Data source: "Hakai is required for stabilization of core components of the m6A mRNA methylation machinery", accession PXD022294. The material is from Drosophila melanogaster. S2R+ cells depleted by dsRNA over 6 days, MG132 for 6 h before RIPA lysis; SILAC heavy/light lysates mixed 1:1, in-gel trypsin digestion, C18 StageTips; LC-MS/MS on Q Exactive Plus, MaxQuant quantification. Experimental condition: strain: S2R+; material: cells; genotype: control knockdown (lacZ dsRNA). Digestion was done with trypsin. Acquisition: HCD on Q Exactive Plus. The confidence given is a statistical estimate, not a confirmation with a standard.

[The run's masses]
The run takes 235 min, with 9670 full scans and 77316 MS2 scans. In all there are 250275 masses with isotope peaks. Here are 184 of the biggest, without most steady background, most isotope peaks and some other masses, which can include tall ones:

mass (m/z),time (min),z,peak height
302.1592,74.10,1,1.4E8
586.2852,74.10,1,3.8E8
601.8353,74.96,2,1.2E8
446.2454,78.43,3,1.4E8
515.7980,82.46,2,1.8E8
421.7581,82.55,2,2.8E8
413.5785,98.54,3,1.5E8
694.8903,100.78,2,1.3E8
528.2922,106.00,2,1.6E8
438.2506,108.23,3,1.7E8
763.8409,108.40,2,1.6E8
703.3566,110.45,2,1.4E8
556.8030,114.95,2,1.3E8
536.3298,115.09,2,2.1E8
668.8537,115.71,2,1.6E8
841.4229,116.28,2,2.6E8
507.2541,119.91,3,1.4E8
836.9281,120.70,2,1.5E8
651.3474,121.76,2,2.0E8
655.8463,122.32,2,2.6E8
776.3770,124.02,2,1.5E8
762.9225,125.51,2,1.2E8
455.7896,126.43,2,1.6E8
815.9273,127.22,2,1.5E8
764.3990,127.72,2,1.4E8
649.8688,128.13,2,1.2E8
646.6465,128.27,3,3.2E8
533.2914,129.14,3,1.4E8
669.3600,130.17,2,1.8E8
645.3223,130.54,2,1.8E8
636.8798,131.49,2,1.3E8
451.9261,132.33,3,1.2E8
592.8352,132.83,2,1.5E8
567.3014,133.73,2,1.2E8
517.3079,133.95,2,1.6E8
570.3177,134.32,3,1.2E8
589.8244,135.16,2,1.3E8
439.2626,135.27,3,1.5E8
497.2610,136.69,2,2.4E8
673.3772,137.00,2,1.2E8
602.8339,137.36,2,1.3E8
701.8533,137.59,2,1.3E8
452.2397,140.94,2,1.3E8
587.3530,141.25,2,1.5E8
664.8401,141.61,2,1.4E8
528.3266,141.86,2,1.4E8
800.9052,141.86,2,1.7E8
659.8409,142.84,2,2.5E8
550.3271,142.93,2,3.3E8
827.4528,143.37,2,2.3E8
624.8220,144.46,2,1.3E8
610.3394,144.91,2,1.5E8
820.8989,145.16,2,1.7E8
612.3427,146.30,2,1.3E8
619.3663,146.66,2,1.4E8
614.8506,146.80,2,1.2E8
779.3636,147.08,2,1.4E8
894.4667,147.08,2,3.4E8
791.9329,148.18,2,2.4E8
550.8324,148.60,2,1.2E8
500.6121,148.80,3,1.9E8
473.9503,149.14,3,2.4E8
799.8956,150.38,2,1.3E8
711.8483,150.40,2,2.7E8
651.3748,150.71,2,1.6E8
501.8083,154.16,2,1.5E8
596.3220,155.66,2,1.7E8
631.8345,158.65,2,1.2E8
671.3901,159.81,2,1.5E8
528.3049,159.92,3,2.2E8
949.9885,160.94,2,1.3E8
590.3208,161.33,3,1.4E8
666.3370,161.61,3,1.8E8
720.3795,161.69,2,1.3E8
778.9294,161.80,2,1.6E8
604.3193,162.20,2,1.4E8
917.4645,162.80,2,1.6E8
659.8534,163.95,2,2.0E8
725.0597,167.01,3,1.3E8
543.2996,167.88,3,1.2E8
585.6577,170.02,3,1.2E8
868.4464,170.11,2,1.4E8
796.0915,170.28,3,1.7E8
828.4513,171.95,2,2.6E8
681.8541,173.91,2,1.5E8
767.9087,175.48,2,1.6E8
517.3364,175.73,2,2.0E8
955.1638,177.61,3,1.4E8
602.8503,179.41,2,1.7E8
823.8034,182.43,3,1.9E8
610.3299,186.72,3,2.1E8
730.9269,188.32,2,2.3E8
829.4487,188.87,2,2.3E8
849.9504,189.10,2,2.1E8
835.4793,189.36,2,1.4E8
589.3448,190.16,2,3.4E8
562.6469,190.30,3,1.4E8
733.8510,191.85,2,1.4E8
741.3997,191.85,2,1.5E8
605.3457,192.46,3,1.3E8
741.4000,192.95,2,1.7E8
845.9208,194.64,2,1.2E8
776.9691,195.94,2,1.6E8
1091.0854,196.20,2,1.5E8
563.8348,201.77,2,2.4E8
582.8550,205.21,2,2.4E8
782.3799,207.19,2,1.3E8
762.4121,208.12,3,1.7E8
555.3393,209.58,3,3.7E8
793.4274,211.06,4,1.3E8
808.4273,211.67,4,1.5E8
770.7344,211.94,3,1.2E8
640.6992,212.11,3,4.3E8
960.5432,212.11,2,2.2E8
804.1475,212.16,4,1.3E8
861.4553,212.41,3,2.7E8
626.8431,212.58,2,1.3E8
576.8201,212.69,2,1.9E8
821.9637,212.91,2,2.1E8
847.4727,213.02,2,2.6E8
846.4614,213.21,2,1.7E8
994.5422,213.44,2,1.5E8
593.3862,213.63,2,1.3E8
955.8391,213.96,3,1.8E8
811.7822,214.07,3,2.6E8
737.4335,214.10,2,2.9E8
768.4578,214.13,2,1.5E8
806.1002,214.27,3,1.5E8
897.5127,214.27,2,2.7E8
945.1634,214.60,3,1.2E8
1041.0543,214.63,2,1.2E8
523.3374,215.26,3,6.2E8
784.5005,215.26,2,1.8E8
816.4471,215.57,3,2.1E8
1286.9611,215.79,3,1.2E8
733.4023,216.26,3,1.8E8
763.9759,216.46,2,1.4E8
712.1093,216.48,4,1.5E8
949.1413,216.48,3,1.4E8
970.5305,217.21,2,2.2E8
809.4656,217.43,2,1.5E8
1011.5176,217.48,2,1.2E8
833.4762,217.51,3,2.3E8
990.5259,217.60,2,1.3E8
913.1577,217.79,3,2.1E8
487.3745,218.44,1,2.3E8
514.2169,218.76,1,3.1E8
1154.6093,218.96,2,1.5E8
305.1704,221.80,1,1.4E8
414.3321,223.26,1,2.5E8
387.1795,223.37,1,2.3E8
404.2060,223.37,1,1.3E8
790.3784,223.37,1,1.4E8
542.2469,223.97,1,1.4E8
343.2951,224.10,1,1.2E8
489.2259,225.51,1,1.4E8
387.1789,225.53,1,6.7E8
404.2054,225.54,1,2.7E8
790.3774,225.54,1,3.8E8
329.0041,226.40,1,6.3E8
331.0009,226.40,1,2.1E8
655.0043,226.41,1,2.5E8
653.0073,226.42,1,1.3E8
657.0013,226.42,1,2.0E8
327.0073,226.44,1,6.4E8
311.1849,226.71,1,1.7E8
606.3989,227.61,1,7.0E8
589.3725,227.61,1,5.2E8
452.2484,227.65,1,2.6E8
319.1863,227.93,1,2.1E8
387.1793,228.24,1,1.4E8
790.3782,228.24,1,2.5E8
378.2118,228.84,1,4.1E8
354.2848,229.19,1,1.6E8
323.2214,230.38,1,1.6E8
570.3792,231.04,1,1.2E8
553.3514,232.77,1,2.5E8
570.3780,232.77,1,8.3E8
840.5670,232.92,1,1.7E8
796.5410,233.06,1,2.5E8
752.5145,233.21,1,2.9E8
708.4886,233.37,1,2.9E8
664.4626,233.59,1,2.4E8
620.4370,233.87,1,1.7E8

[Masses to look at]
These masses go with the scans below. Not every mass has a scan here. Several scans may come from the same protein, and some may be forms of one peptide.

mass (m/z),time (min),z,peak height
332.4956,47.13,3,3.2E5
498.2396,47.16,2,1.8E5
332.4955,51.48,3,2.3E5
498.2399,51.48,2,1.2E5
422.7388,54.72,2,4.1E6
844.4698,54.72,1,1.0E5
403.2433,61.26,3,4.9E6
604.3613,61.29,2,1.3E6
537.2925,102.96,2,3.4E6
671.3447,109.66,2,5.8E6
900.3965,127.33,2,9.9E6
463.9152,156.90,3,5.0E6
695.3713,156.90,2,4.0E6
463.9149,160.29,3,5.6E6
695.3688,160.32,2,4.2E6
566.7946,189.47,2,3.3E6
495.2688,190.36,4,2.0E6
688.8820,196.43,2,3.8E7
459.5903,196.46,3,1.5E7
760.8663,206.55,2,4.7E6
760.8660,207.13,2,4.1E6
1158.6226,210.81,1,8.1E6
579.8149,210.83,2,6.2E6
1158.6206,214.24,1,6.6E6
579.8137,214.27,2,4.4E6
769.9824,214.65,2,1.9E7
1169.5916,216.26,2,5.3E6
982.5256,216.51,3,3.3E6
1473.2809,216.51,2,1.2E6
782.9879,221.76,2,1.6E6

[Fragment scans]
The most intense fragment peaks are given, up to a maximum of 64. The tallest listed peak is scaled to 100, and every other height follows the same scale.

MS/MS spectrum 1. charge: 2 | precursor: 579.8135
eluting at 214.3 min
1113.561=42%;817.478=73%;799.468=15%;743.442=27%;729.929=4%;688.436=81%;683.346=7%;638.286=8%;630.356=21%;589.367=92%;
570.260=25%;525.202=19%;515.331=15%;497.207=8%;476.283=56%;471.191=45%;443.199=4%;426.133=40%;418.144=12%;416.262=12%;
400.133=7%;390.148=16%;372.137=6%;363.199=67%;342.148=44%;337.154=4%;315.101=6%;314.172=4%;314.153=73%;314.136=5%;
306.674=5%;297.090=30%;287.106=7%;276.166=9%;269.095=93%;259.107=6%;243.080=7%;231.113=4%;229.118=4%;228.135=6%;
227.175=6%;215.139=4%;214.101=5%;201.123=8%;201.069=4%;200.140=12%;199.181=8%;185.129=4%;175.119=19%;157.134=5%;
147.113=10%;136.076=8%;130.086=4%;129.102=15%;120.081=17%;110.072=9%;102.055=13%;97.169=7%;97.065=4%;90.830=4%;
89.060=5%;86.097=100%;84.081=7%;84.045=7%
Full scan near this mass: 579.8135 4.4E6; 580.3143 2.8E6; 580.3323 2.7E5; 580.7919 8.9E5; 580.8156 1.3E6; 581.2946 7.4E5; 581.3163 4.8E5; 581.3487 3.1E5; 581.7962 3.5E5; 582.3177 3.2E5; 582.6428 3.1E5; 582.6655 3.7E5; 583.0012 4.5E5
Possible peptides: {"C[Nethylmaleimide]LEVLISTR": "near certain, 99%"}
Protein: Cullin-associated NEDD8-dissociated protein 1 (Cand1, Q9VKY2)
Peak assignments: 84.045 (imm E-H2O), 86.097 (imm L/I), 102.055 (imm E), 175.119 (y1), 199.181 (int. LI-CO), 201.069 (a1), 201.123 (int. IS), 227.175 (int. LI), 229.118 (int. EV), 276.166 (y2), 314.153 (a2), 342.148 (b2), 363.199 (y3), 443.199 (a3), 471.191 (b3), 476.283 (y4), 570.260 (b4), 589.367 (y5), 683.346 (b5), 688.436 (y6), 799.468 (y7-H2O), 817.478 (y7)

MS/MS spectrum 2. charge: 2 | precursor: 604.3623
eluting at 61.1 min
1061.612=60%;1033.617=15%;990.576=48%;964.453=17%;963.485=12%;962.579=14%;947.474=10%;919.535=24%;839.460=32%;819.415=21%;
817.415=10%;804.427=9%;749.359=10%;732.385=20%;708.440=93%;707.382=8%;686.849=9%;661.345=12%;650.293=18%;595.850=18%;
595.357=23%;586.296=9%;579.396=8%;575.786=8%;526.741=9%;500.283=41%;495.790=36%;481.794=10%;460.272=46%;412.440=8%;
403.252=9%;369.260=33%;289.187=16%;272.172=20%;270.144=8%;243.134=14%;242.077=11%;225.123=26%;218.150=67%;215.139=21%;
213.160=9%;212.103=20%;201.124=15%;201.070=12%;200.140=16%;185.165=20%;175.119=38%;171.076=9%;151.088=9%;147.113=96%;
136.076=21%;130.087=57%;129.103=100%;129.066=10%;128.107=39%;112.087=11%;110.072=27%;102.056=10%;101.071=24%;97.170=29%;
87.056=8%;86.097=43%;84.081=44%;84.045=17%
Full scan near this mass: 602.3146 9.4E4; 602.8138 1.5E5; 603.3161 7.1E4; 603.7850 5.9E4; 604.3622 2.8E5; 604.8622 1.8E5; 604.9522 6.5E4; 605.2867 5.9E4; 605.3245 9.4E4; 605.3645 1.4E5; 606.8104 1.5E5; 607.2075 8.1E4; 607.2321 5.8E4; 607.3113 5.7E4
Possible peptides: {"VIRPLEPNAAK": "near certain, 99%"}
Protein: Cullin-associated NEDD8-dissociated protein 1 (Cand1, Q9VKY2)
Peak assignments: 84.045 (imm E-H2O), 84.081 (imm K-NH3), 86.097 (imm L/I), 87.056 (imm N), 102.056 (imm E), 112.087 (imm R-NH3), 129.103 (y1-H2O), 130.087 (y1-NH3), 147.113 (y1), 185.165 (a2), 200.140 (y2-H2O), 201.124 (y2-NH3), 212.103 (int. PN), 213.160 (b2), 215.139 (int. LE-CO), 218.150 (y2), 225.123 (int. LE-H2O), 243.134 (int. LE), 289.187 (y3), 369.260 (b3), 403.252 (b7^2+), 460.272 (b8^2+), 495.790 (b9^2+), 500.283 (y5), 579.396 (b5), 595.357 (precursor-H2O^2+), 595.850 (precursor-NH3^2+), 708.440 (b6), 839.460 (y8), 919.535 (b8), 962.579 (a9), 990.576 (b9), 1033.617 (a10), 1061.612 (b10)

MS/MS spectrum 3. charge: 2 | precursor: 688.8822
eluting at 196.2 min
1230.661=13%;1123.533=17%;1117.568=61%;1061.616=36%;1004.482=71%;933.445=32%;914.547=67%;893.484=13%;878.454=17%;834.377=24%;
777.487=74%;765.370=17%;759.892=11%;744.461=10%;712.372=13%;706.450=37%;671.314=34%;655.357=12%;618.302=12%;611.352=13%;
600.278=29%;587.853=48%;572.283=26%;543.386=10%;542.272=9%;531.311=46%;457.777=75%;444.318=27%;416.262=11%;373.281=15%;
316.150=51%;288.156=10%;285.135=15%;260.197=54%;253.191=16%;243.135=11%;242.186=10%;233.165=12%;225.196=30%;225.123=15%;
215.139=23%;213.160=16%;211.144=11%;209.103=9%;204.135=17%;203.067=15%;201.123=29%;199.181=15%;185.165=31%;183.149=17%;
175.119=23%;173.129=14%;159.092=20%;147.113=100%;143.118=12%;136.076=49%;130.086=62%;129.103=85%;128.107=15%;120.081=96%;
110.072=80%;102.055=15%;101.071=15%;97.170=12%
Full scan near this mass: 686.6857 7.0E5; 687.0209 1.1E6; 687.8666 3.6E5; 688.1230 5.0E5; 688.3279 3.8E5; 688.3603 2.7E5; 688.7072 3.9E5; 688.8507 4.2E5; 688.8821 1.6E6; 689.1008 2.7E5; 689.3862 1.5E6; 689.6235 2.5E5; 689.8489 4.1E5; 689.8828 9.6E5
Possible peptides: {"SDIFHAYVALLK": "near certain, 99%"}
Protein: Cullin-associated NEDD8-dissociated protein 1 (Cand1, Q9VKY2)
Peak assignments: 110.072 (imm H), 120.081 (imm F), 129.103 (y1-H2O), 130.086 (y1-NH3), 136.076 (imm Y), 147.113 (y1), 203.067 (b2), 209.103 (int. HA), 242.186 (y2-H2O), 260.197 (y2), 285.135 (int. FH), 288.156 (a3), 316.150 (b3), 373.281 (y3), 444.318 (y4), 457.777 (y8^2+), 531.311 (y9^2+), 543.386 (y5), 572.283 (a5), 587.853 (y10^2+), 600.278 (b5), 671.314 (b6), 706.450 (y6), 777.487 (y7), 834.377 (b7), 914.547 (y8), 933.445 (b8), 1004.482 (b9), 1061.616 (y9), 1117.568 (b10), 1230.661 (b11)

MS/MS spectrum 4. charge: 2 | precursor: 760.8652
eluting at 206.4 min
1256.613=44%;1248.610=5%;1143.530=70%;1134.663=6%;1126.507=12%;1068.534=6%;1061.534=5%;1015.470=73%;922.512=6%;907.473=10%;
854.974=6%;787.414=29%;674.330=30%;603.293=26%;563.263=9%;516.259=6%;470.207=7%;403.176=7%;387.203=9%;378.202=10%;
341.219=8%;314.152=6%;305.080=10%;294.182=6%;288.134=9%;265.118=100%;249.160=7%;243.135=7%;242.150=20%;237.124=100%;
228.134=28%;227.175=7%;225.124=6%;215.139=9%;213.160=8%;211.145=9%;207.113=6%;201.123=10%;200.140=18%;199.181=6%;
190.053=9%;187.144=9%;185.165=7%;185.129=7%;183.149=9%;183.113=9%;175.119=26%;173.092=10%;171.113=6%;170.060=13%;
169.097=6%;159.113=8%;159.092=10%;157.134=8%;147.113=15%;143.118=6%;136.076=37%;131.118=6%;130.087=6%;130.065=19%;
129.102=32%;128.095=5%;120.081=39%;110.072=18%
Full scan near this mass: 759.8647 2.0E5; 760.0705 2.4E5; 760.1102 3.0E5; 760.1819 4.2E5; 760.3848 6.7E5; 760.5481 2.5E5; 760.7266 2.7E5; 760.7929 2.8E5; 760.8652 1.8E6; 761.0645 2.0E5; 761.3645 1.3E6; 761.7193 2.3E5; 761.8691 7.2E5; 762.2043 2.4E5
Possible peptides: {"TYIQC[Nethylmaleimide]LASIC[Nethylmaleimide]R": "near certain, 99%"}
Protein: Cullin-associated NEDD8-dissociated protein 1 (Cand1, Q9VKY2)
Peak assignments: 136.076 (imm Y), 157.134 (int. LA-CO), 175.119 (y1), 183.113 (int. SI-H2O), 185.129 (int. LA), 201.123 (int. SI), 237.124 (a2), 242.150 (int. IQ), 265.118 (b2), 378.202 (b3), 403.176 (y2), 470.207 (int. IQC[Nethylmaleimide]), 516.259 (y3), 563.263 (y8-H2O^2+), 603.293 (y4), 674.330 (y5), 787.414 (y6), 1015.470 (y7), 1126.507 (y8-NH3), 1143.530 (y8), 1256.613 (y9)

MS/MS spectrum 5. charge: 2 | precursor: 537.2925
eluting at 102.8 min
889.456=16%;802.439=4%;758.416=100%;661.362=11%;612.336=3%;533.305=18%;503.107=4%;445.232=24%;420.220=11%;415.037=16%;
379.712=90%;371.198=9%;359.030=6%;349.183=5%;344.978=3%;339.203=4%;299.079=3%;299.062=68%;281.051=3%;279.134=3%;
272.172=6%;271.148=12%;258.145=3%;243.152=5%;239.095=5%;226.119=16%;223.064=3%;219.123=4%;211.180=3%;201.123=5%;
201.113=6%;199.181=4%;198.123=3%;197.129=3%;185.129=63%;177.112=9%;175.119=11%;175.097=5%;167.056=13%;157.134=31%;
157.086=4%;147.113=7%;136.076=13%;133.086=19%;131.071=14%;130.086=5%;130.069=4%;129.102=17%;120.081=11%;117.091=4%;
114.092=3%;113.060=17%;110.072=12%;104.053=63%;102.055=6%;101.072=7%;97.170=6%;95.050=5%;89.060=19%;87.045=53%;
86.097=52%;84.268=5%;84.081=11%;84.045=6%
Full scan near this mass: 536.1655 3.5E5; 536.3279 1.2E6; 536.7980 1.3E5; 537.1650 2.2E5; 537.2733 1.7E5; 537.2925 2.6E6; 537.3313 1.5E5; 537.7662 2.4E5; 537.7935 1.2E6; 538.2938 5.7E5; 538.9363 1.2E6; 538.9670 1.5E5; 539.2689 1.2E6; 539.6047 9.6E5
Possible peptides: {"ALMPQLASSR": "near certain, 99%"}
Protein: Cullin-associated NEDD8-dissociated protein 1 (Cand1, Q9VKY2)
Peak assignments: 84.045 (imm Q-NH3), 86.097 (imm L/I), 101.072 (imm Q), 104.053 (imm M), 157.134 (a2), 175.119 (y1), 185.129 (b2), 198.123 (int. PQ-CO), 226.119 (int. PQ), 339.203 (int. PQL), 349.183 (y3), 371.198 (y7-NH3^2+), 379.712 (y7^2+), 420.220 (y4), 445.232 (y8^2+), 533.305 (y5), 661.362 (y6), 758.416 (y7), 889.456 (y8)

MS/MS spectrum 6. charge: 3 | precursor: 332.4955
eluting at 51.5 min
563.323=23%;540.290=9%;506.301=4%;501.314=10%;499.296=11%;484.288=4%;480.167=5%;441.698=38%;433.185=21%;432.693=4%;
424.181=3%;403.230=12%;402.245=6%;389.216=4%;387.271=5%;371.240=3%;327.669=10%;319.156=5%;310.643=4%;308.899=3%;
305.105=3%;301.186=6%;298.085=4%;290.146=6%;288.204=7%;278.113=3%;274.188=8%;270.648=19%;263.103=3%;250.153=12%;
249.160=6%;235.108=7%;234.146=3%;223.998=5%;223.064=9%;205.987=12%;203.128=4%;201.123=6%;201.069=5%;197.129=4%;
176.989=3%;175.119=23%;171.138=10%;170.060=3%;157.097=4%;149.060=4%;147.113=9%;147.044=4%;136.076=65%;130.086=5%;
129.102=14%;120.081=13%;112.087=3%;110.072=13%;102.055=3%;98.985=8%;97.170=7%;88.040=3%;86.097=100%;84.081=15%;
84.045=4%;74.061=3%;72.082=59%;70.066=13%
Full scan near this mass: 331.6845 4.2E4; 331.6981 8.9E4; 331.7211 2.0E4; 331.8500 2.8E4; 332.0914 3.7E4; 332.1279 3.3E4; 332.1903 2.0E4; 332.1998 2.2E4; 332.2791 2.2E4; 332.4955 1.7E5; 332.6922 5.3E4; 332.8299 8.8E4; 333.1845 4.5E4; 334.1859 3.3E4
Possible peptides: {"LC[Nethylmaleimide]NHIDR": "near certain, 99%"}
Protein: Cullin-associated NEDD8-dissociated protein 1 (Cand1, Q9VKY2)
Peak assignments: 86.097 (imm L/I), 88.040 (imm D), 110.072 (imm H), 112.087 (imm R-NH3), 175.119 (y1), 270.648 (y4^2+), 290.146 (y2), 319.156 (y5-NH3^2+), 327.669 (y5^2+), 403.230 (y3), 432.693 (y6-H2O^2+), 433.185 (y6-NH3^2+), 441.698 (y6^2+), 480.167 (int. C[Nethylmaleimide]NH), 540.290 (y4)

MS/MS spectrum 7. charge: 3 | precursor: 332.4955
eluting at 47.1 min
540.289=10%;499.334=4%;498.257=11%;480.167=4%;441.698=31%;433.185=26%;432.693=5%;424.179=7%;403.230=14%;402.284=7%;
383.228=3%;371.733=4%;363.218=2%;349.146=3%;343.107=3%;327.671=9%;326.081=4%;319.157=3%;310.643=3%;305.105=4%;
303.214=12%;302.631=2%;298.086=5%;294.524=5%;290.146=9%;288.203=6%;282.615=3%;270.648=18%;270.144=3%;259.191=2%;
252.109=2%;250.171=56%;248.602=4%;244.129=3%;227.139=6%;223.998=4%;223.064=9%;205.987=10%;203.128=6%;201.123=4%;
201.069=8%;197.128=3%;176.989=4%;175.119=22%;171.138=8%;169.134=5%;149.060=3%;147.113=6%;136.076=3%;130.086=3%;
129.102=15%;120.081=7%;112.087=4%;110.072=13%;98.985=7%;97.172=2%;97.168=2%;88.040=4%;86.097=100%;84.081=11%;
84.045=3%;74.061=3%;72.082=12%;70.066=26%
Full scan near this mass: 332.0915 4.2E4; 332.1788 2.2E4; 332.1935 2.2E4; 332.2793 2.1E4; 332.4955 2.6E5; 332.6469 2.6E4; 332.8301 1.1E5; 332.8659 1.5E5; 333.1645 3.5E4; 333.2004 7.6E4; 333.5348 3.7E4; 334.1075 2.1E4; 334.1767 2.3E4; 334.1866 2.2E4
Same precursor as scan 6, but 4 min earlier. Recurring here: that scan's y1, y2, y3, y4, y4^2+, y5^2+ and y6^2+.
Possible peptides: {"LC[Nethylmaleimide]NHIDR": "near certain, 99%"}
Protein: Cullin-associated NEDD8-dissociated protein 1 (Cand1, Q9VKY2)
Peak assignments: 86.097 (imm L/I), 88.040 (imm D), 110.072 (imm H), 112.087 (imm R-NH3), 175.119 (y1), 252.109 (int. NH), 270.648 (y4^2+), 290.146 (y2), 319.157 (y5-NH3^2+), 327.671 (y5^2+), 343.107 (int. C[Nethylmaleimide]N), 403.230 (y3), 432.693 (y6-H2O^2+), 433.185 (y6-NH3^2+), 441.698 (y6^2+), 480.167 (int. C[Nethylmaleimide]NH), 540.289 (y4)

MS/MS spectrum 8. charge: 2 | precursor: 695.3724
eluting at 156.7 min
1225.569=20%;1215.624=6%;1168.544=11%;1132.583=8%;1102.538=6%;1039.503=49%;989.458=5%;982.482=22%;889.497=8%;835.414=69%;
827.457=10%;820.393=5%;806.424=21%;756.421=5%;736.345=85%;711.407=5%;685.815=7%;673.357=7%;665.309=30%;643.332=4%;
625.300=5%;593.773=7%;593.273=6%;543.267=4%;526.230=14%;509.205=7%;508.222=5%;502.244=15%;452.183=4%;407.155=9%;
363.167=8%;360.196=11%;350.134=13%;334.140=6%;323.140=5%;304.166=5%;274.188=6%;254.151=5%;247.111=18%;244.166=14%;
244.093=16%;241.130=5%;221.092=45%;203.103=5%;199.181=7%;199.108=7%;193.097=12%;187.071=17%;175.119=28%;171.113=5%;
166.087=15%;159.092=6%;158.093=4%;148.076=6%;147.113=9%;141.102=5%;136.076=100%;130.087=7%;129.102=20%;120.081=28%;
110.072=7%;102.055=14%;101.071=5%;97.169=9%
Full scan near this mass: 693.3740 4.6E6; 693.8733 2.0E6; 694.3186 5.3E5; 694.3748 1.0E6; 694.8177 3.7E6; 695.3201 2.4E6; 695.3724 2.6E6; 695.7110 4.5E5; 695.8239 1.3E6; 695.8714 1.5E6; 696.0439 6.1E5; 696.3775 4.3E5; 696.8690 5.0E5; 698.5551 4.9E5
Possible peptides: {"TRQDC[Nethylmaleimide]FLLLR": "very likely, 90%"}
Protein: Cullin-associated NEDD8-dissociated protein 1 (Cand1, Q9VKY2)
Peak assignments: 101.071 (imm Q), 120.081 (imm F), 158.093 (y1-NH3), 175.119 (y1), 241.130 (b2-NH3), 889.497 (y6), 989.458 (b7), 1102.538 (b8), 1132.583 (y8), 1215.624 (b9)
Likely also present: YGEGFVAYC[Nethylmaleimide]VR, charge 2, m/z 694.82; its peaks: 221.092 (b2), 274.188 (y2), 350.134 (b3), 407.155 (b4), 502.244 (y3), 665.309 (y4), 736.345 (y5), 835.414 (y6), 982.482 (y7), 1039.503 (y8), 1168.544 (y9), 1225.569 (y10)

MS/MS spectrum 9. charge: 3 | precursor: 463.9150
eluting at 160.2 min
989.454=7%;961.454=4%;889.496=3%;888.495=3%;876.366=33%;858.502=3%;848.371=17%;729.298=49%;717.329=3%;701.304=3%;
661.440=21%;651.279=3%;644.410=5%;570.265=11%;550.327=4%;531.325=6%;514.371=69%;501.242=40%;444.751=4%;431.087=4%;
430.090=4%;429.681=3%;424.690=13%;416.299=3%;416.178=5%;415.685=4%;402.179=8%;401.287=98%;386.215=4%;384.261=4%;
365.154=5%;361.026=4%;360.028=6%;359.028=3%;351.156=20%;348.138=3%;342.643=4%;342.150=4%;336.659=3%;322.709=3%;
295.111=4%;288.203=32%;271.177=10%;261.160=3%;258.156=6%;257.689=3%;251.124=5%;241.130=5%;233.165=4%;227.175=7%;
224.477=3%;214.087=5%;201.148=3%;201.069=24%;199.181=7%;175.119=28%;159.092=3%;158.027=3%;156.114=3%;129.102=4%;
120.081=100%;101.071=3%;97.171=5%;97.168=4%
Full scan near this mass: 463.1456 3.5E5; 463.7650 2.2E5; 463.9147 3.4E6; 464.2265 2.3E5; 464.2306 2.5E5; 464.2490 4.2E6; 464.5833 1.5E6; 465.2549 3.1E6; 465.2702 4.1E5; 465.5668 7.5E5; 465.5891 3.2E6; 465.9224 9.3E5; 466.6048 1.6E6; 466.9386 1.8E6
The same neutral mass as scan 8, at another charge, but 3 min later. Shared peaks include scan 8's b7, y1 and y6.
Possible peptides: {"TRQDC[Nethylmaleimide]FLLLR": "near certain, 99%"}
Protein: Cullin-associated NEDD8-dissociated protein 1 (Cand1, Q9VKY2)
Peak assignments: 101.071 (imm Q), 120.081 (imm F), 175.119 (y1), 199.181 (int. LL-CO), 201.148 (y3^2+), 227.175 (int. LL), 233.165 (int. FL-CO), 241.130 (b2-NH3), 251.124 (b4^2+), 257.689 (y4^2+), 258.156 (b2), 261.160 (int. FL), 271.177 (y2-NH3), 288.203 (y2), 322.709 (y5-NH3^2+), 365.154 (b5^2+), 384.261 (y3-NH3), 386.215 (b3), 401.287 (y3), 429.681 (b6-H2O^2+), 501.242 (b4), 514.371 (y4), 644.410 (y5-NH3), 661.440 (y5), 701.304 (a5), 729.298 (b5), 848.371 (a6), 876.366 (b6), 889.496 (y6), 961.454 (a7), 989.454 (b7)

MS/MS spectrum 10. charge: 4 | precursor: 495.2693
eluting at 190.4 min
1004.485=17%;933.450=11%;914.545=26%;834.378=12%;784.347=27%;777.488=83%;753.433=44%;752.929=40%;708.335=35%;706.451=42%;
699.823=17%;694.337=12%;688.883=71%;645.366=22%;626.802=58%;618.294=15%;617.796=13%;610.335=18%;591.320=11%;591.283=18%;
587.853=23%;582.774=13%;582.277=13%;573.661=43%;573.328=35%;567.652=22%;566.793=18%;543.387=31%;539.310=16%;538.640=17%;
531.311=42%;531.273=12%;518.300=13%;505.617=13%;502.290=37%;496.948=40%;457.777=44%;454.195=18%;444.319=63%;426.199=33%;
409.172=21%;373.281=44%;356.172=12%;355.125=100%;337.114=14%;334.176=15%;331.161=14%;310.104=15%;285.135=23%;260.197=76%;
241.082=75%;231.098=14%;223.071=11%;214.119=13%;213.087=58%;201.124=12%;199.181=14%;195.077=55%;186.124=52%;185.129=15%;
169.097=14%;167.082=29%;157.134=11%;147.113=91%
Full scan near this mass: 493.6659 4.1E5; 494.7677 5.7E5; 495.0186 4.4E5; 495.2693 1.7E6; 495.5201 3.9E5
Possible peptides: {"EENVKSDIFHAYVALLK as its M+2 isotope": "near certain, 99%"}
Protein: Cullin-associated NEDD8-dissociated protein 1 (Cand1, Q9VKY2)
Peak assignments: 147.113 (y1), 157.134 (int. AL-CO), 185.129 (int. AL), 186.124 (int. NV-CO), 214.119 (int. NV), 231.098 (a2), 241.082 (b2-H2O), 260.197 (y2), 285.135 (int. FH), 331.161 (int. KSD), 334.176 (int. AYV), 355.125 (b3-H2O), 356.172 (int. FHA), 373.281 (y3), 444.319 (y4), 454.195 (b4-H2O), 457.777 (y8^2+), 502.290 (y13^3+), 531.311 (y9^2+), 543.387 (y5), 573.328 (y15^3+), 573.661 (y15^3+ isotope), 587.853 (y10^2+), 591.283 (b10-H2O^2+), 626.802 (b11-H2O^2+), 645.366 (y11^2+), 688.883 (y12^2+), 706.451 (y6), 708.335 (b12-H2O^2+), 752.929 (y13^2+), 753.433 (y13^2+ isotope), 777.488 (y7), 784.347 (b7-H2O), 914.545 (y8)

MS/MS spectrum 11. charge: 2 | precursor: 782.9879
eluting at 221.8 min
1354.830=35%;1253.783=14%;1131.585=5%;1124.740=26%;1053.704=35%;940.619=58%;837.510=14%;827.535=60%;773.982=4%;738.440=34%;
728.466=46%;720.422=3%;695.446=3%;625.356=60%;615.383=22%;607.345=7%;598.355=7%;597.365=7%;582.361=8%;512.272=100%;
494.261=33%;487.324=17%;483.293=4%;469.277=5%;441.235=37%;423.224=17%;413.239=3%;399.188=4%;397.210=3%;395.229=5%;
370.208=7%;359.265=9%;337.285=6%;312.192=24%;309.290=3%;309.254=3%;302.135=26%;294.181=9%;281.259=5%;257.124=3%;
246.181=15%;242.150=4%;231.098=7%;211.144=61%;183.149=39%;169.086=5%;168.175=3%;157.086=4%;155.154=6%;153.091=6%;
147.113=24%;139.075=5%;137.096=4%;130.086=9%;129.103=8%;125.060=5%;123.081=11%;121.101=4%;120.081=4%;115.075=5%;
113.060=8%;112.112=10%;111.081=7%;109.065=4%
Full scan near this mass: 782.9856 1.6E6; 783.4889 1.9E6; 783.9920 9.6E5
Possible peptides: {"[Delta:H(2)C(2)]-IATEALLVLQQLVK": "very likely, 85%"}
Protein: Cullin-associated NEDD8-dissociated protein 1 (Cand1, Q9VKY2)
Peak assignments: 112.112 (a1), 129.103 (y1-H2O), 130.086 (y1-NH3), 147.113 (y1), 183.149 (a2), 211.144 (b2), 231.098 (int. TE), 242.150 (int. LQ), 246.181 (y2), 257.124 (int. QQ), 294.181 (b3-H2O), 302.135 (int. ATE), 312.192 (b3), 359.265 (y3), 370.208 (int. LQQ), 413.239 (a4), 423.224 (b4-H2O), 441.235 (b4), 469.277 (int. VLQQ), 483.293 (int. LQQL), 487.324 (y4), 494.261 (b5-H2O), 512.272 (b5), 597.365 (a6), 598.355 (y5-NH3), 607.345 (b6-H2O), 615.383 (y5), 625.356 (b6), 720.422 (b7-H2O), 728.466 (y6), 738.440 (b7), 773.982 (precursor-H2O^2+), 827.535 (y7), 837.510 (b8), 940.619 (y8), 1053.704 (y9), 1124.740 (y10), 1253.783 (y11), 1354.830 (y12)

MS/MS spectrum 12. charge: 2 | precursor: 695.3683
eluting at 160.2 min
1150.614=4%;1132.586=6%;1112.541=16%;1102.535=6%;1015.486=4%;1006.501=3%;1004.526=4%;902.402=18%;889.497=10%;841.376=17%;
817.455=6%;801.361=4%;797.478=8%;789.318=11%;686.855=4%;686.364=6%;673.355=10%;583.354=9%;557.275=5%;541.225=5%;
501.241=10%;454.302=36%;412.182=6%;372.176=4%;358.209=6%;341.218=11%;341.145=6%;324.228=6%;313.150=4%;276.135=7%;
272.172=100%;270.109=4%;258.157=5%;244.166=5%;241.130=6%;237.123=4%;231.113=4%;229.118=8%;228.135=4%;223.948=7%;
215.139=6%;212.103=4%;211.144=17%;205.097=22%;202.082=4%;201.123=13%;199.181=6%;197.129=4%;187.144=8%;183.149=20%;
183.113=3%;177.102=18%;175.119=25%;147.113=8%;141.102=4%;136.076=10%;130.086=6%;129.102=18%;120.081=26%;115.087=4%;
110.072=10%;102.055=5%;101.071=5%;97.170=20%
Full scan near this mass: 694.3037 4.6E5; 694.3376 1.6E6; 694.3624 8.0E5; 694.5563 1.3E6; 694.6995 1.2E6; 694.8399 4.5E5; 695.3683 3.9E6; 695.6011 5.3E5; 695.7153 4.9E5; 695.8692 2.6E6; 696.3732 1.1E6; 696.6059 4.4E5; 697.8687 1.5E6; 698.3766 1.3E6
The same neutral mass as scan 9, at another charge and at about the same time. The peaks in common include that scan's b2, b4, y1 and y6.
Possible peptides: {"TRQDC[Nethylmaleimide]FLLLR": "near certain, 99%"}
Protein: Cullin-associated NEDD8-dissociated protein 1 (Cand1, Q9VKY2)
Peak assignments: 101.071 (imm Q), 120.081 (imm F), 175.119 (y1), 241.130 (b2-NH3), 258.157 (b2), 501.241 (b4), 686.364 (precursor-H2O^2+), 686.855 (precursor-NH3^2+), 889.497 (y6), 1004.526 (y7), 1102.535 (b8), 1132.586 (y8)

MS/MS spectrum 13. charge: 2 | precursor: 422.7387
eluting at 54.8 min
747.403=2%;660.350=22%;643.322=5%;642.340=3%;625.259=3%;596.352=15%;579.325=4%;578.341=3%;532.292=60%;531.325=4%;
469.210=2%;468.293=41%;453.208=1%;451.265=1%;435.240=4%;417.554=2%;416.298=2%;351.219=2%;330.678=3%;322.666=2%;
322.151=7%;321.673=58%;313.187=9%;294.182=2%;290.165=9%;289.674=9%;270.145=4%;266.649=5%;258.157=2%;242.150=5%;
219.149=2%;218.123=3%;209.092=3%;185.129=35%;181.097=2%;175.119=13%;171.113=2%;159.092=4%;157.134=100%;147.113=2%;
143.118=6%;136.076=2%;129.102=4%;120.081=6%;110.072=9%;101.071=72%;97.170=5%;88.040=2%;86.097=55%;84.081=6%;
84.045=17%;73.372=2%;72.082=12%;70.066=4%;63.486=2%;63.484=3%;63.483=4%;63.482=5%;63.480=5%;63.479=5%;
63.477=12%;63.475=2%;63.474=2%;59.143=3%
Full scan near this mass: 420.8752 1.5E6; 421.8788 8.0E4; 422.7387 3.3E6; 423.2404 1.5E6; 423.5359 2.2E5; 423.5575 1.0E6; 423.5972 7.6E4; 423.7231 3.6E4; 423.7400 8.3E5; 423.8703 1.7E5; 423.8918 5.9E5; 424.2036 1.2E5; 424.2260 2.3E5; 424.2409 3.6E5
Possible peptides: {"AIQPLM[Oxidation]R": "near certain, 99%"}
Protein: Cullin-associated NEDD8-dissociated protein 1 (Cand1, Q9VKY2)
Peak assignments: 70.066 (imm P), 84.045 (imm Q-NH3), 86.097 (imm L/I), 101.071 (imm Q), 157.134 (a2), 175.119 (y1), 185.129 (b2), 242.150 (int. IQ), 258.157 (y2-CH4SO), 266.649 (y4^2+), 313.187 (b3), 322.151 (y2), 330.678 (y5^2+), 435.240 (y3), 468.293 (y4-CH4SO), 532.292 (y4), 596.352 (y5-CH4SO), 643.322 (y5-NH3), 660.350 (y5)
Likely also present: HTVDDGLDIRK, charge 3, m/z 423.56; its peaks: 147.113 (y1), 416.298 (y3), 453.208 (b4), 531.325 (y4), 625.259 (b6)

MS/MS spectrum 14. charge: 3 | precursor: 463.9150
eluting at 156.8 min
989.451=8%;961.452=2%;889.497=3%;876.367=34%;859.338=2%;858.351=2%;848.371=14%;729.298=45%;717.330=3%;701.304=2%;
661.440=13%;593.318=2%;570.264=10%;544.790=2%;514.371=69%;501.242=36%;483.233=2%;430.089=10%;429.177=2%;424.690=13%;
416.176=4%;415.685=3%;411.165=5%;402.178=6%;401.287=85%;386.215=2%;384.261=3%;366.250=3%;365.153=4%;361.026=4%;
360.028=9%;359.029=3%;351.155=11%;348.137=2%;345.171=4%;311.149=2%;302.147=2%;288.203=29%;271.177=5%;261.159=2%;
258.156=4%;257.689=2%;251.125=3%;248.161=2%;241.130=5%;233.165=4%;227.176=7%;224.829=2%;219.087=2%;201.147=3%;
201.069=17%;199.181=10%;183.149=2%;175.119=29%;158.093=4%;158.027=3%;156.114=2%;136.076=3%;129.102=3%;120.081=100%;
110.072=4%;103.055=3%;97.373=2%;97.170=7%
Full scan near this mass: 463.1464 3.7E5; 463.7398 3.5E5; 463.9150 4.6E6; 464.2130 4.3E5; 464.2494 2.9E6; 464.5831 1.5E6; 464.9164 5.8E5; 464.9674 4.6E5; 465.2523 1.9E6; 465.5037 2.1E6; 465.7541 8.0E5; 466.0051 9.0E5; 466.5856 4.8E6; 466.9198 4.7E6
Same precursor as scan 9, but 3 min earlier. The peaks in common include scan 9's y1, y2, y3, y3^2+, y4, y4^2+, y5 and y6.
Possible peptides: {"TRQDC[Nethylmaleimide]FLLLR": "near certain, 99%"}
Protein: Cullin-associated NEDD8-dissociated protein 1 (Cand1, Q9VKY2)
Peak assignments: 120.081 (imm F), 158.093 (y1-NH3), 175.119 (y1), 199.181 (int. LL-CO), 201.147 (y3^2+), 227.176 (int. LL), 233.165 (int. FL-CO), 241.130 (b2-NH3), 251.125 (b4^2+), 257.689 (y4^2+), 258.156 (b2), 261.159 (int. FL), 271.177 (y2-NH3), 288.203 (y2), 365.153 (b5^2+), 384.261 (y3-NH3), 386.215 (b3), 401.287 (y3), 483.233 (b4-H2O), 501.242 (b4), 514.371 (y4), 661.440 (y5), 701.304 (a5), 729.298 (b5), 848.371 (a6), 858.351 (b6-H2O), 859.338 (b6-NH3), 876.367 (b6), 889.497 (y6), 961.452 (a7), 989.451 (b7)

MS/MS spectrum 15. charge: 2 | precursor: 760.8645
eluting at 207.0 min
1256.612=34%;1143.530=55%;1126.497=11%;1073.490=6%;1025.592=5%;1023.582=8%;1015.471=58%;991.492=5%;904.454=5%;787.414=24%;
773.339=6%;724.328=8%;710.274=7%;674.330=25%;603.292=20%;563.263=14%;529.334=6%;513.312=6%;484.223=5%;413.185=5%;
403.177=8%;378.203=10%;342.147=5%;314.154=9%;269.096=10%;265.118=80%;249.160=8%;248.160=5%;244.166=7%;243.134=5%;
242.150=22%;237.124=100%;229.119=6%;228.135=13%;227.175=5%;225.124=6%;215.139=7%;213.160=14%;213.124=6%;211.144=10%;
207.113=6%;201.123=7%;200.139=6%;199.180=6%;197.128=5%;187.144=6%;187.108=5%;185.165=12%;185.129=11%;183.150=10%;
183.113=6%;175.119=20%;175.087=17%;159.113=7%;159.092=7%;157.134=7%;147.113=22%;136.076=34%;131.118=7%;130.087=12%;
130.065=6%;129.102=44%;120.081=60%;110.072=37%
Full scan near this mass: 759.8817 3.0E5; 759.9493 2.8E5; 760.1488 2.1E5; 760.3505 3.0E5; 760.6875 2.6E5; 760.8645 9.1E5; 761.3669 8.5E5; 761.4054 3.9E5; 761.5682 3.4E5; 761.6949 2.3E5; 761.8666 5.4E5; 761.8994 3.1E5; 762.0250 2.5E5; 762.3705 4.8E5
The same precursor as scan 4. Recurring here: that scan's y1, y2, y4, y5, y6, y7, y8 and y9.
Possible peptides: {"TYIQC[Nethylmaleimide]LASIC[Nethylmaleimide]R": "near certain, 99%"}
Protein: Cullin-associated NEDD8-dissociated protein 1 (Cand1, Q9VKY2)
Peak assignments: 136.076 (imm Y), 157.134 (int. LA-CO), 175.119 (y1), 183.113 (int. SI-H2O), 185.129 (int. LA), 201.123 (int. SI), 237.124 (a2), 242.150 (int. IQ), 265.118 (b2), 314.154 (int. C[Nethylmaleimide]L-CO), 342.147 (int. C[Nethylmaleimide]L), 378.203 (b3), 403.177 (y2), 413.185 (int. C[Nethylmaleimide]LA), 563.263 (y8-H2O^2+), 603.292 (y4), 674.330 (y5), 787.414 (y6), 1015.471 (y7), 1126.497 (y8-NH3), 1143.530 (y8), 1256.612 (y9)

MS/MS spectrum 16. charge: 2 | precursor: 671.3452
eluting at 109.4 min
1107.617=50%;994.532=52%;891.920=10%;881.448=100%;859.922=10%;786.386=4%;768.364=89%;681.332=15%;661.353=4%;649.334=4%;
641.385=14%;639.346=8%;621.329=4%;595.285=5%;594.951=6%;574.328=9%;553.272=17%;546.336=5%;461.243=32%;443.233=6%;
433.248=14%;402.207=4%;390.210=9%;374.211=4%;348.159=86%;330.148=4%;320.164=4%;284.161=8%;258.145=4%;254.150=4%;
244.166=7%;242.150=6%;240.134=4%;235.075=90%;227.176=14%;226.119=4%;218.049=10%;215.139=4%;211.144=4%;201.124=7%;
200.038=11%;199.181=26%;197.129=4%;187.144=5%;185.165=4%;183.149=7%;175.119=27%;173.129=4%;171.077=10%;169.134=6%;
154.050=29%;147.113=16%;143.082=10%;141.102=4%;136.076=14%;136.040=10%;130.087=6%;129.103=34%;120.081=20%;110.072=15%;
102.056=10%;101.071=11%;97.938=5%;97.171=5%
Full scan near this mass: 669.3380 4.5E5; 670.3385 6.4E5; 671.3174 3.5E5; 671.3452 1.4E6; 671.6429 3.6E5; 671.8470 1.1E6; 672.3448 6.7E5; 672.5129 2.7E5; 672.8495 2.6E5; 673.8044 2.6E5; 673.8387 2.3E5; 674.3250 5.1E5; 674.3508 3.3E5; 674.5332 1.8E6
Possible peptides: {"SM[Oxidation]LLLSQYSQR": "near certain, 99%"}
Protein: Cullin-associated NEDD8-dissociated protein 1 (Cand1, Q9VKY2)
Peak assignments: 101.071 (imm Q), 136.076 (imm Y), 171.077 (b2-CH4SO), 173.129 (int. LS-CO), 175.119 (y1), 199.181 (int. LL-CO), 201.124 (int. LS), 227.176 (int. LL), 235.075 (b2), 284.161 (b3-CH4SO), 320.164 (a3), 330.148 (b3-H2O), 348.159 (b3), 374.211 (int. M[Oxidation]LL), 390.210 (y3), 433.248 (a4), 443.233 (b4-H2O), 461.243 (b4), 546.336 (a5), 553.272 (y4), 574.328 (b5), 639.346 (precursor-CH4SO^2+), 661.353 (b6), 681.332 (y5), 768.364 (y6), 881.448 (y7), 994.532 (y8), 1107.617 (y9)

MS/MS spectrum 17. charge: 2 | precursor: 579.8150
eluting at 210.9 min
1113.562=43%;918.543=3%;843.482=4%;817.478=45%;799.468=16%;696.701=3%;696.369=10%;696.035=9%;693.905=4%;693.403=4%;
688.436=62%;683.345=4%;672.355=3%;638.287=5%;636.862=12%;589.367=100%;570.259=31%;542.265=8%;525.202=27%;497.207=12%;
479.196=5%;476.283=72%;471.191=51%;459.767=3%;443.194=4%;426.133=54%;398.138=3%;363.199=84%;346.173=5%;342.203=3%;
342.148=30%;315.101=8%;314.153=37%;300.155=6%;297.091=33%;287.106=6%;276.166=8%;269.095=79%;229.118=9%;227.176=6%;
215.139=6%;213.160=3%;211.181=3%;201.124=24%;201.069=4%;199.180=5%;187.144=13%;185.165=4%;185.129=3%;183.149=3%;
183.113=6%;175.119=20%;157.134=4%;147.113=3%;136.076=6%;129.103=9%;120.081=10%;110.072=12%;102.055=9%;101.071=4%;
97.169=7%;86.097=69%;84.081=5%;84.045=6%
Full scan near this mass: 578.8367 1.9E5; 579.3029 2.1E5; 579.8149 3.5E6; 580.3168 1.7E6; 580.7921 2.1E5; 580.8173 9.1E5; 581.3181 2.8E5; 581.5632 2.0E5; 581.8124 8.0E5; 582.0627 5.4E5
Same precursor as scan 1, but 3 min earlier. Shared peaks include scan 1's b5, y1, y2, y3, y4, y5, y6 and y7.
Possible peptides: {"C[Nethylmaleimide]LEVLISTR": "near certain, 99%"}
Protein: Cullin-associated NEDD8-dissociated protein 1 (Cand1, Q9VKY2)
Peak assignments: 84.045 (imm E-H2O), 86.097 (imm L/I), 102.055 (imm E), 175.119 (y1), 183.113 (int. IS-H2O), 185.165 (int. VL-CO), 199.180 (int. LI-CO), 201.069 (a1), 201.124 (int. IS), 213.160 (int. VL), 227.176 (int. LI), 229.118 (int. EV), 276.166 (y2), 314.153 (a2), 342.148 (b2), 342.203 (int. LEV), 346.173 (y3-NH3), 363.199 (y3), 443.194 (a3), 471.191 (b3), 476.283 (y4), 542.265 (a4), 570.259 (b4), 589.367 (y5), 683.345 (b5), 688.436 (y6), 799.468 (y7-H2O), 817.478 (y7)

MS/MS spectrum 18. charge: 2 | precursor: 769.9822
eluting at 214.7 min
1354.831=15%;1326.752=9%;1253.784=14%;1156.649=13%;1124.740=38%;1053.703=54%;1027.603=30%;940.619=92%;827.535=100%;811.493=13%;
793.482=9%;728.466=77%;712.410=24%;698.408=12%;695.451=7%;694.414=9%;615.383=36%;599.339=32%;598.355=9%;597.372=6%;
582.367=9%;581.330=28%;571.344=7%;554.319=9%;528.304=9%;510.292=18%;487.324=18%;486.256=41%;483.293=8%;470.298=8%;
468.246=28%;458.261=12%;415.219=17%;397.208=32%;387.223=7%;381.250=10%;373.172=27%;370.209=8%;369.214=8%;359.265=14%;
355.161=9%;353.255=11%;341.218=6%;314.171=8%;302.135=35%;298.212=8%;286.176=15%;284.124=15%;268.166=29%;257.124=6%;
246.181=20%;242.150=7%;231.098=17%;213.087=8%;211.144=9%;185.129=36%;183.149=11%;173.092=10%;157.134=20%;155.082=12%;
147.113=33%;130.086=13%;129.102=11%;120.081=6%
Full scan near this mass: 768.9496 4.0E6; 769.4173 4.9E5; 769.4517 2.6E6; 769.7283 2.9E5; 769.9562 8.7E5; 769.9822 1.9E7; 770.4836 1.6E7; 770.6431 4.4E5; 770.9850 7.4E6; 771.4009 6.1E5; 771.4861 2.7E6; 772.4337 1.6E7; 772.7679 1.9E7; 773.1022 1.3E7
Compared with scan 11, this peptide measures about 26.01 Da lighter. The peaks in common include scan 11's y5, y6, y7, y8, y9, y10, y11 and y12. Shifted by that mass: that scan's b2 to 185.129, b3 to 286.176, b4 to 415.219, b5 to 486.256, b6 to 599.339.
Possible peptides: {"IATEALLVLQQLVK": "near certain, 99%"}
Protein: Cullin-associated NEDD8-dissociated protein 1 (Cand1, Q9VKY2)
Peak assignments: 129.102 (y1-H2O), 130.086 (y1-NH3), 147.113 (y1), 155.082 (int. AT-H2O), 157.134 (a2), 173.092 (int. AT), 185.129 (b2), 213.087 (int. TE-H2O), 231.098 (int. TE), 242.150 (int. LQ), 246.181 (y2), 257.124 (int. QQ), 268.166 (b3-H2O), 284.124 (int. ATE-H2O), 286.176 (b3), 298.212 (int. ALL), 302.135 (int. ATE), 314.171 (int. EAL), 341.218 (int. VLQ), 359.265 (y3), 370.209 (int. LQQ), 373.172 (int. ATEA), 387.223 (a4), 397.208 (b4-H2O), 415.219 (b4), 458.261 (a5), 468.246 (b5-H2O), 470.298 (y4-NH3), 483.293 (int. LQQL), 486.256 (b5), 487.324 (y4), 571.344 (a6), 581.330 (b6-H2O), 598.355 (y5-NH3), 599.339 (b6), 615.383 (y5), 694.414 (b7-H2O), 728.466 (y6), 793.482 (b8-H2O), 811.493 (b8), 827.535 (y7), 940.619 (y8), 1053.703 (y9), 1124.740 (y10), 1253.784 (y11), 1354.831 (y12)

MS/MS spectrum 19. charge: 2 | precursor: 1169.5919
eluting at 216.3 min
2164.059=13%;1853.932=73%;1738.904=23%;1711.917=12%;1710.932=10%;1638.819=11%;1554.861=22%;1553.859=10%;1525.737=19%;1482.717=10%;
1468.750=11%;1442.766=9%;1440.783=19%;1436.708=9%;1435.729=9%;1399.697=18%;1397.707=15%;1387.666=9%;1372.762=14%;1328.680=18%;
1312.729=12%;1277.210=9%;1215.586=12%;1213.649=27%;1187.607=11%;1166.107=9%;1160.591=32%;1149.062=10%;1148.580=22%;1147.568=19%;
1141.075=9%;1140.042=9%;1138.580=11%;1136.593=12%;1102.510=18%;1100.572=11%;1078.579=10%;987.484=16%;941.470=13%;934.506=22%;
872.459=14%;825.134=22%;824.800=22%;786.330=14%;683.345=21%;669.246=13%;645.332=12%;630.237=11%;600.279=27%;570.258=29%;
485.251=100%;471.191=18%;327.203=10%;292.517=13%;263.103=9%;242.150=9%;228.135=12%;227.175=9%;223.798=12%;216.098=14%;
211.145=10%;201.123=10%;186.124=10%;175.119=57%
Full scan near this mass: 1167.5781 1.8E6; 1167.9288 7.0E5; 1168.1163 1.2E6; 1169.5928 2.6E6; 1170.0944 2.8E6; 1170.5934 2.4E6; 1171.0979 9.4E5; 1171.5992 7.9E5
Compared with scan 17, the neutral mass is about 1179.55 Da heavier. Shared peaks include that scan's b3, b4, b5 and y1.
Possible peptides: {"C[Nethylmaleimide]LEVLISTRQELVEDFYR": "very likely, 90%"}
Protein: Cullin-associated NEDD8-dissociated protein 1 (Cand1, Q9VKY2)
Peak assignments: 175.119 (y1), 201.123 (int. IS), 227.175 (int. LI), 263.103 (int. DF), 471.191 (b3), 485.251 (y3), 570.258 (b4), 600.279 (y4), 683.345 (b5), 934.506 (y15^2+), 941.470 (y7), 1160.591 (precursor-H2O^2+), 1397.707 (b11), 1525.737 (y12-NH3), 1638.819 (y13-NH3), 1738.904 (b14), 1853.932 (b15), 2164.059 (b17)

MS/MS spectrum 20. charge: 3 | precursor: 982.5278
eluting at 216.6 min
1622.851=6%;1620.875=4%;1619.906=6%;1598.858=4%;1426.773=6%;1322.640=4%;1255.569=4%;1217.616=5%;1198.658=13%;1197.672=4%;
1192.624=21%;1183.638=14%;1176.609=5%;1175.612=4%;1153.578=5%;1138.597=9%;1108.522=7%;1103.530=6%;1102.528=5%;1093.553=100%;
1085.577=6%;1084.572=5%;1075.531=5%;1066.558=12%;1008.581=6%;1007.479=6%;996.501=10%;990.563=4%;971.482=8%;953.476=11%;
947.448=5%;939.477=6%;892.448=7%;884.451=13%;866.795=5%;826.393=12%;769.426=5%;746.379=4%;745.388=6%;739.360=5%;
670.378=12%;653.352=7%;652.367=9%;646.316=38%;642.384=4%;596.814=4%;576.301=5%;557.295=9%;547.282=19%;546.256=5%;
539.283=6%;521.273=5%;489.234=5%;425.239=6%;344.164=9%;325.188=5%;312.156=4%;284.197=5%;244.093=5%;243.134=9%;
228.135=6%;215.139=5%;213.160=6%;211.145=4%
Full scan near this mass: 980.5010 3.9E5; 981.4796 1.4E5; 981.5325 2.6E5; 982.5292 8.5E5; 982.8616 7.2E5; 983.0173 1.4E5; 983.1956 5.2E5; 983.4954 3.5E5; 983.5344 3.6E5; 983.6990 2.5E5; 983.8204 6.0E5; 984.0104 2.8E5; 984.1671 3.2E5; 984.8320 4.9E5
Possible peptides: {"ELLNSLPGALGPYLDSIVPGISYSLNDK": "very likely, 90%"}
Protein: Cullin-associated NEDD8-dissociated protein 1 (Cand1, Q9VKY2)
Peak assignments: 211.145 (int. LP), 213.160 (int. IV), 215.139 (a2), 228.135 (int. LN), 243.134 (b2), 489.234 (int. PYLD), 539.283 (b5-H2O), 547.282 (y10^2+), 557.295 (b5), 576.301 (y5), 596.814 (y11^2+), 642.384 (a6), 652.367 (b6-H2O), 653.352 (y12^2+), 670.378 (b6), 739.360 (y6), 745.388 (y14-H2O^2+), 826.393 (y7), 939.477 (y8), 990.563 (b10-H2O), 996.501 (y9), 1008.581 (b10), 1075.531 (y10-H2O), 1093.553 (y10), 1138.597 (y22^2+), 1192.624 (y11), 1622.851 (b16-H2O)

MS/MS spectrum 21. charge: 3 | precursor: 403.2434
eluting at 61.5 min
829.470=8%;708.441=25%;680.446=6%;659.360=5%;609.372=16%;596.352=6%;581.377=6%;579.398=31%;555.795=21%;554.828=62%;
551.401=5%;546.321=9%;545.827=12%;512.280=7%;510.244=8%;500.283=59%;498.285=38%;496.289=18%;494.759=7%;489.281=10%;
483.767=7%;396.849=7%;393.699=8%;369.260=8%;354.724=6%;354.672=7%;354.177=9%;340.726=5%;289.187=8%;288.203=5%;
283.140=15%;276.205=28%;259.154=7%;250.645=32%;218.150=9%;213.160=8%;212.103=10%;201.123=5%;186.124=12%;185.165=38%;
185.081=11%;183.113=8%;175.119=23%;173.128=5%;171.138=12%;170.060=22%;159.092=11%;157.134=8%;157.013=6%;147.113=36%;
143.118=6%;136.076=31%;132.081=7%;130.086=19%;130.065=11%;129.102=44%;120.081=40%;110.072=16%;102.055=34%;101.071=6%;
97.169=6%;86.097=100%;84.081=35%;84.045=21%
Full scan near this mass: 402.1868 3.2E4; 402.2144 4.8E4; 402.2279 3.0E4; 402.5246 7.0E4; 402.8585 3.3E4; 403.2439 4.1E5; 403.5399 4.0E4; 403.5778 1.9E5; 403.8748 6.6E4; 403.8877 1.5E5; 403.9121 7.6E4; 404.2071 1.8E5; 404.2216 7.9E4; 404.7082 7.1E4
Same neutral mass as scan 2, in a different charge state and at about the same time. Shared peaks include scan 2's b2, b3, b5, b6, y1, y2, y3 and y5.
Possible peptides: {"VIRPLEPNAAK": "near certain, 99%"}
Protein: Cullin-associated NEDD8-dissociated protein 1 (Cand1, Q9VKY2)
Peak assignments: 84.045 (imm E-H2O), 84.081 (imm K-NH3), 86.097 (imm L/I), 102.055 (imm E), 129.102 (y1-H2O), 130.086 (y1-NH3), 147.113 (y1), 185.165 (a2), 201.123 (y2-NH3), 212.103 (int. PN), 213.160 (b2), 218.150 (y2), 250.645 (y5^2+), 283.140 (int. PNA), 289.187 (y3), 354.177 (int. PNAA), 354.724 (b6^2+), 369.260 (b3), 489.281 (y9-H2O^2+), 496.289 (int. RPLE), 498.285 (y9^2+), 500.283 (y5), 545.827 (y10-H2O^2+), 551.401 (a5), 554.828 (y10^2+), 579.398 (b5), 680.446 (a6), 708.441 (b6)

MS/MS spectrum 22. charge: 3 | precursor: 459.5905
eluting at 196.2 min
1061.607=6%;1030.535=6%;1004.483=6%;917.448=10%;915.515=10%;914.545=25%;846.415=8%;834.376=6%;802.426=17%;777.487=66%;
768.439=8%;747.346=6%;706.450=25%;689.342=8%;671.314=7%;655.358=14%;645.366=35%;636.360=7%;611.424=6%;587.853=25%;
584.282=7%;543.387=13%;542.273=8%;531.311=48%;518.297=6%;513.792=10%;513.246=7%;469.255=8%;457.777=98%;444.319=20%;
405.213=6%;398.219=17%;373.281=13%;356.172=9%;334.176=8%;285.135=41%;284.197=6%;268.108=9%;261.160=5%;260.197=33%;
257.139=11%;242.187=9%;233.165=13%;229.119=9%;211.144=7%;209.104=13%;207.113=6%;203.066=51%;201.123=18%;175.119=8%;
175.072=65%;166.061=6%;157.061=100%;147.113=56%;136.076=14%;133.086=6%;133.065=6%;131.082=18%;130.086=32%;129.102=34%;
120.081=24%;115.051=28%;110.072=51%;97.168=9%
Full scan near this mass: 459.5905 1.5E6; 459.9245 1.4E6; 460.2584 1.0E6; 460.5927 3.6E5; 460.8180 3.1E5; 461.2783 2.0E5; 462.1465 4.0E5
The same neutral mass as scan 3, in a different charge state and at about the same time. Shared peaks include scan 3's y5, y6, y7, y8, y8^2+, y9, y9^2+ and y10^2+.
Possible peptides: {"SDIFHAYVALLK": "near certain, 99%"}
Protein: Cullin-associated NEDD8-dissociated protein 1 (Cand1, Q9VKY2)
Peak assignments: 110.072 (imm H), 120.081 (imm F), 129.102 (y1-H2O), 130.086 (y1-NH3), 136.076 (imm Y), 147.113 (y1), 175.072 (a2), 201.123 (int. DI-CO), 203.066 (b2), 209.104 (int. HA), 229.119 (int. DI), 233.165 (int. IF-CO), 242.187 (y2-H2O), 257.139 (int. FH-CO), 260.197 (y2), 261.160 (int. IF), 284.197 (int. VAL), 285.135 (int. FH), 334.176 (int. AYV), 356.172 (int. FHA), 373.281 (y3), 398.219 (int. IFH), 405.213 (int. AYVA), 444.319 (y4), 457.777 (y8^2+), 469.255 (int. IFHA), 513.246 (int. DIFH), 531.311 (y9^2+), 543.387 (y5), 587.853 (y10^2+), 636.360 (y11-H2O^2+), 645.366 (y11^2+), 671.314 (b6), 706.450 (y6), 777.487 (y7), 834.376 (b7), 914.545 (y8), 1004.483 (b9), 1061.607 (y9)

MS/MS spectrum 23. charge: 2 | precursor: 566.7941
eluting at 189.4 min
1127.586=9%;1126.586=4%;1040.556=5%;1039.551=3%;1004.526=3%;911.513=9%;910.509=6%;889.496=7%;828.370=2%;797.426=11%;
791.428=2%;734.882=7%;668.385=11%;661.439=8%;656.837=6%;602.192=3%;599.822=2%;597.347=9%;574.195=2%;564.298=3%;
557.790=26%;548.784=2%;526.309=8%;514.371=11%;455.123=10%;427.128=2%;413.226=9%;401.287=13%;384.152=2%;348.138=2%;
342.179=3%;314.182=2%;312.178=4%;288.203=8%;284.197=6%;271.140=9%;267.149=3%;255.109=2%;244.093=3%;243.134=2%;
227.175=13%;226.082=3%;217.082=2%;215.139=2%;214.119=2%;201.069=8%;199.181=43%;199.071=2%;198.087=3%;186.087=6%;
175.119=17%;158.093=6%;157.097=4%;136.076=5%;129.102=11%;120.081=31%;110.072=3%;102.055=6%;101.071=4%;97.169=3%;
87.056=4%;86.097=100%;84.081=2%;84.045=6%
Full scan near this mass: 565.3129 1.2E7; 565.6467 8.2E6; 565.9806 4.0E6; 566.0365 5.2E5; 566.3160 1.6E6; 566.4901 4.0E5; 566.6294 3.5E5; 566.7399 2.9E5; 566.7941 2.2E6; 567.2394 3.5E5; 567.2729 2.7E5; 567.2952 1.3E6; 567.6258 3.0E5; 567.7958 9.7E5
Against scan 12, the neutral mass is about 257.15 Da lighter. Shared peaks include scan 12's y1, y6 and y7. Moved by the same mass: that scan's b4 to 244.093 (b2 here).
Possible peptides: {"QDC[Nethylmaleimide]FLLLR": "near certain, 99%"}
Protein: Cullin-associated NEDD8-dissociated protein 1 (Cand1, Q9VKY2)
Peak assignments: 84.045 (imm Q-NH3), 86.097 (imm L/I), 101.071 (a1), 120.081 (imm F), 158.093 (y1-NH3), 175.119 (y1), 226.082 (b2-H2O), 244.093 (b2), 288.203 (y2), 401.287 (y3), 455.123 (b3-NH3), 514.371 (y4), 557.790 (precursor-H2O^2+), 602.192 (b4-NH3), 661.439 (y5), 889.496 (y6), 1004.526 (y7)
Likely also present: LLGVNASELEAALTHR, charge 3, m/z 565.31; its peaks: 227.175 (b2), 284.197 (b3), 312.178 (y2), 413.226 (y3), 526.309 (y4), 597.347 (y5), 668.385 (y6), 797.426 (y7), 910.509 (y8), 1039.551 (y9), 1126.586 (y10)

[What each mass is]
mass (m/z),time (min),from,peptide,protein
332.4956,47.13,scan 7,LC[Nethylmaleimide]NHIDR,Cand1
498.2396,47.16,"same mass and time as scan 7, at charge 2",LC[Nethylmaleimide]NHIDR,Cand1
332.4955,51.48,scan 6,LC[Nethylmaleimide]NHIDR,Cand1
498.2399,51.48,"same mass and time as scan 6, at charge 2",LC[Nethylmaleimide]NHIDR,Cand1
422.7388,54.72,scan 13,AIQPLM[Oxidation]R,Cand1
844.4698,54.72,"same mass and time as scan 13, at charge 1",AIQPLM[Oxidation]R,Cand1
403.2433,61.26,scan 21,VIRPLEPNAAK,Cand1
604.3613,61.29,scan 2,VIRPLEPNAAK,Cand1
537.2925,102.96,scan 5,ALMPQLASSR,Cand1
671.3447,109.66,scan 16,SM[Oxidation]LLLSQYSQR,Cand1
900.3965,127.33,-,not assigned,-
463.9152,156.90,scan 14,TRQDC[Nethylmaleimide]FLLLR,Cand1
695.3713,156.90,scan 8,TRQDC[Nethylmaleimide]FLLLR,Cand1
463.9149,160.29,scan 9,TRQDC[Nethylmaleimide]FLLLR,Cand1
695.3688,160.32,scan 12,TRQDC[Nethylmaleimide]FLLLR,Cand1
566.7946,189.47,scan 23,QDC[Nethylmaleimide]FLLLR,Cand1
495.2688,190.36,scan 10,EENVKSDIFHAYVALLK as its M+2 isotope,Cand1
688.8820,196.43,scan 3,SDIFHAYVALLK,Cand1
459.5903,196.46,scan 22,SDIFHAYVALLK,Cand1
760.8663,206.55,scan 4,TYIQC[Nethylmaleimide]LASIC[Nethylmaleimide]R,Cand1
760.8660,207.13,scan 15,TYIQC[Nethylmaleimide]LASIC[Nethylmaleimide]R,Cand1
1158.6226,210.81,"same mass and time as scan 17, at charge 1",C[Nethylmaleimide]LEVLISTR,Cand1
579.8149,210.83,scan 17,C[Nethylmaleimide]LEVLISTR,Cand1
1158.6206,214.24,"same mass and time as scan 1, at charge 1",C[Nethylmaleimide]LEVLISTR,Cand1
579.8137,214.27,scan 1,C[Nethylmaleimide]LEVLISTR,Cand1
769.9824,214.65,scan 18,IATEALLVLQQLVK,Cand1
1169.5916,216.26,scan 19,C[Nethylmaleimide]LEVLISTRQELVEDFYR,Cand1
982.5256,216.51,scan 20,ELLNSLPGALGPYLDSIVPGISYSLNDK,Cand1
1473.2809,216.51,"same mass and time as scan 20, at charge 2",ELLNSLPGALGPYLDSIVPGISYSLNDK,Cand1
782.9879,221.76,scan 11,[Delta:H(2)C(2)]-IATEALLVLQQLVK,Cand1

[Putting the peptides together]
- Scans 1, 2, 3, 4, 5, 6, 7, 8, 9, 10, 11, 12, 13, 14, 15, 16, 17, 18, 19, 20, 21, 22 and 23: 14 peptides of Cullin-associated NEDD8-dissociated protein 1 (Cand1, Q9VKY2). These scans cover residues 177-186, 231-241, 247-264, 352-369, 383-399, 434-440, 446-483 and 531-555 of its 1248 residues.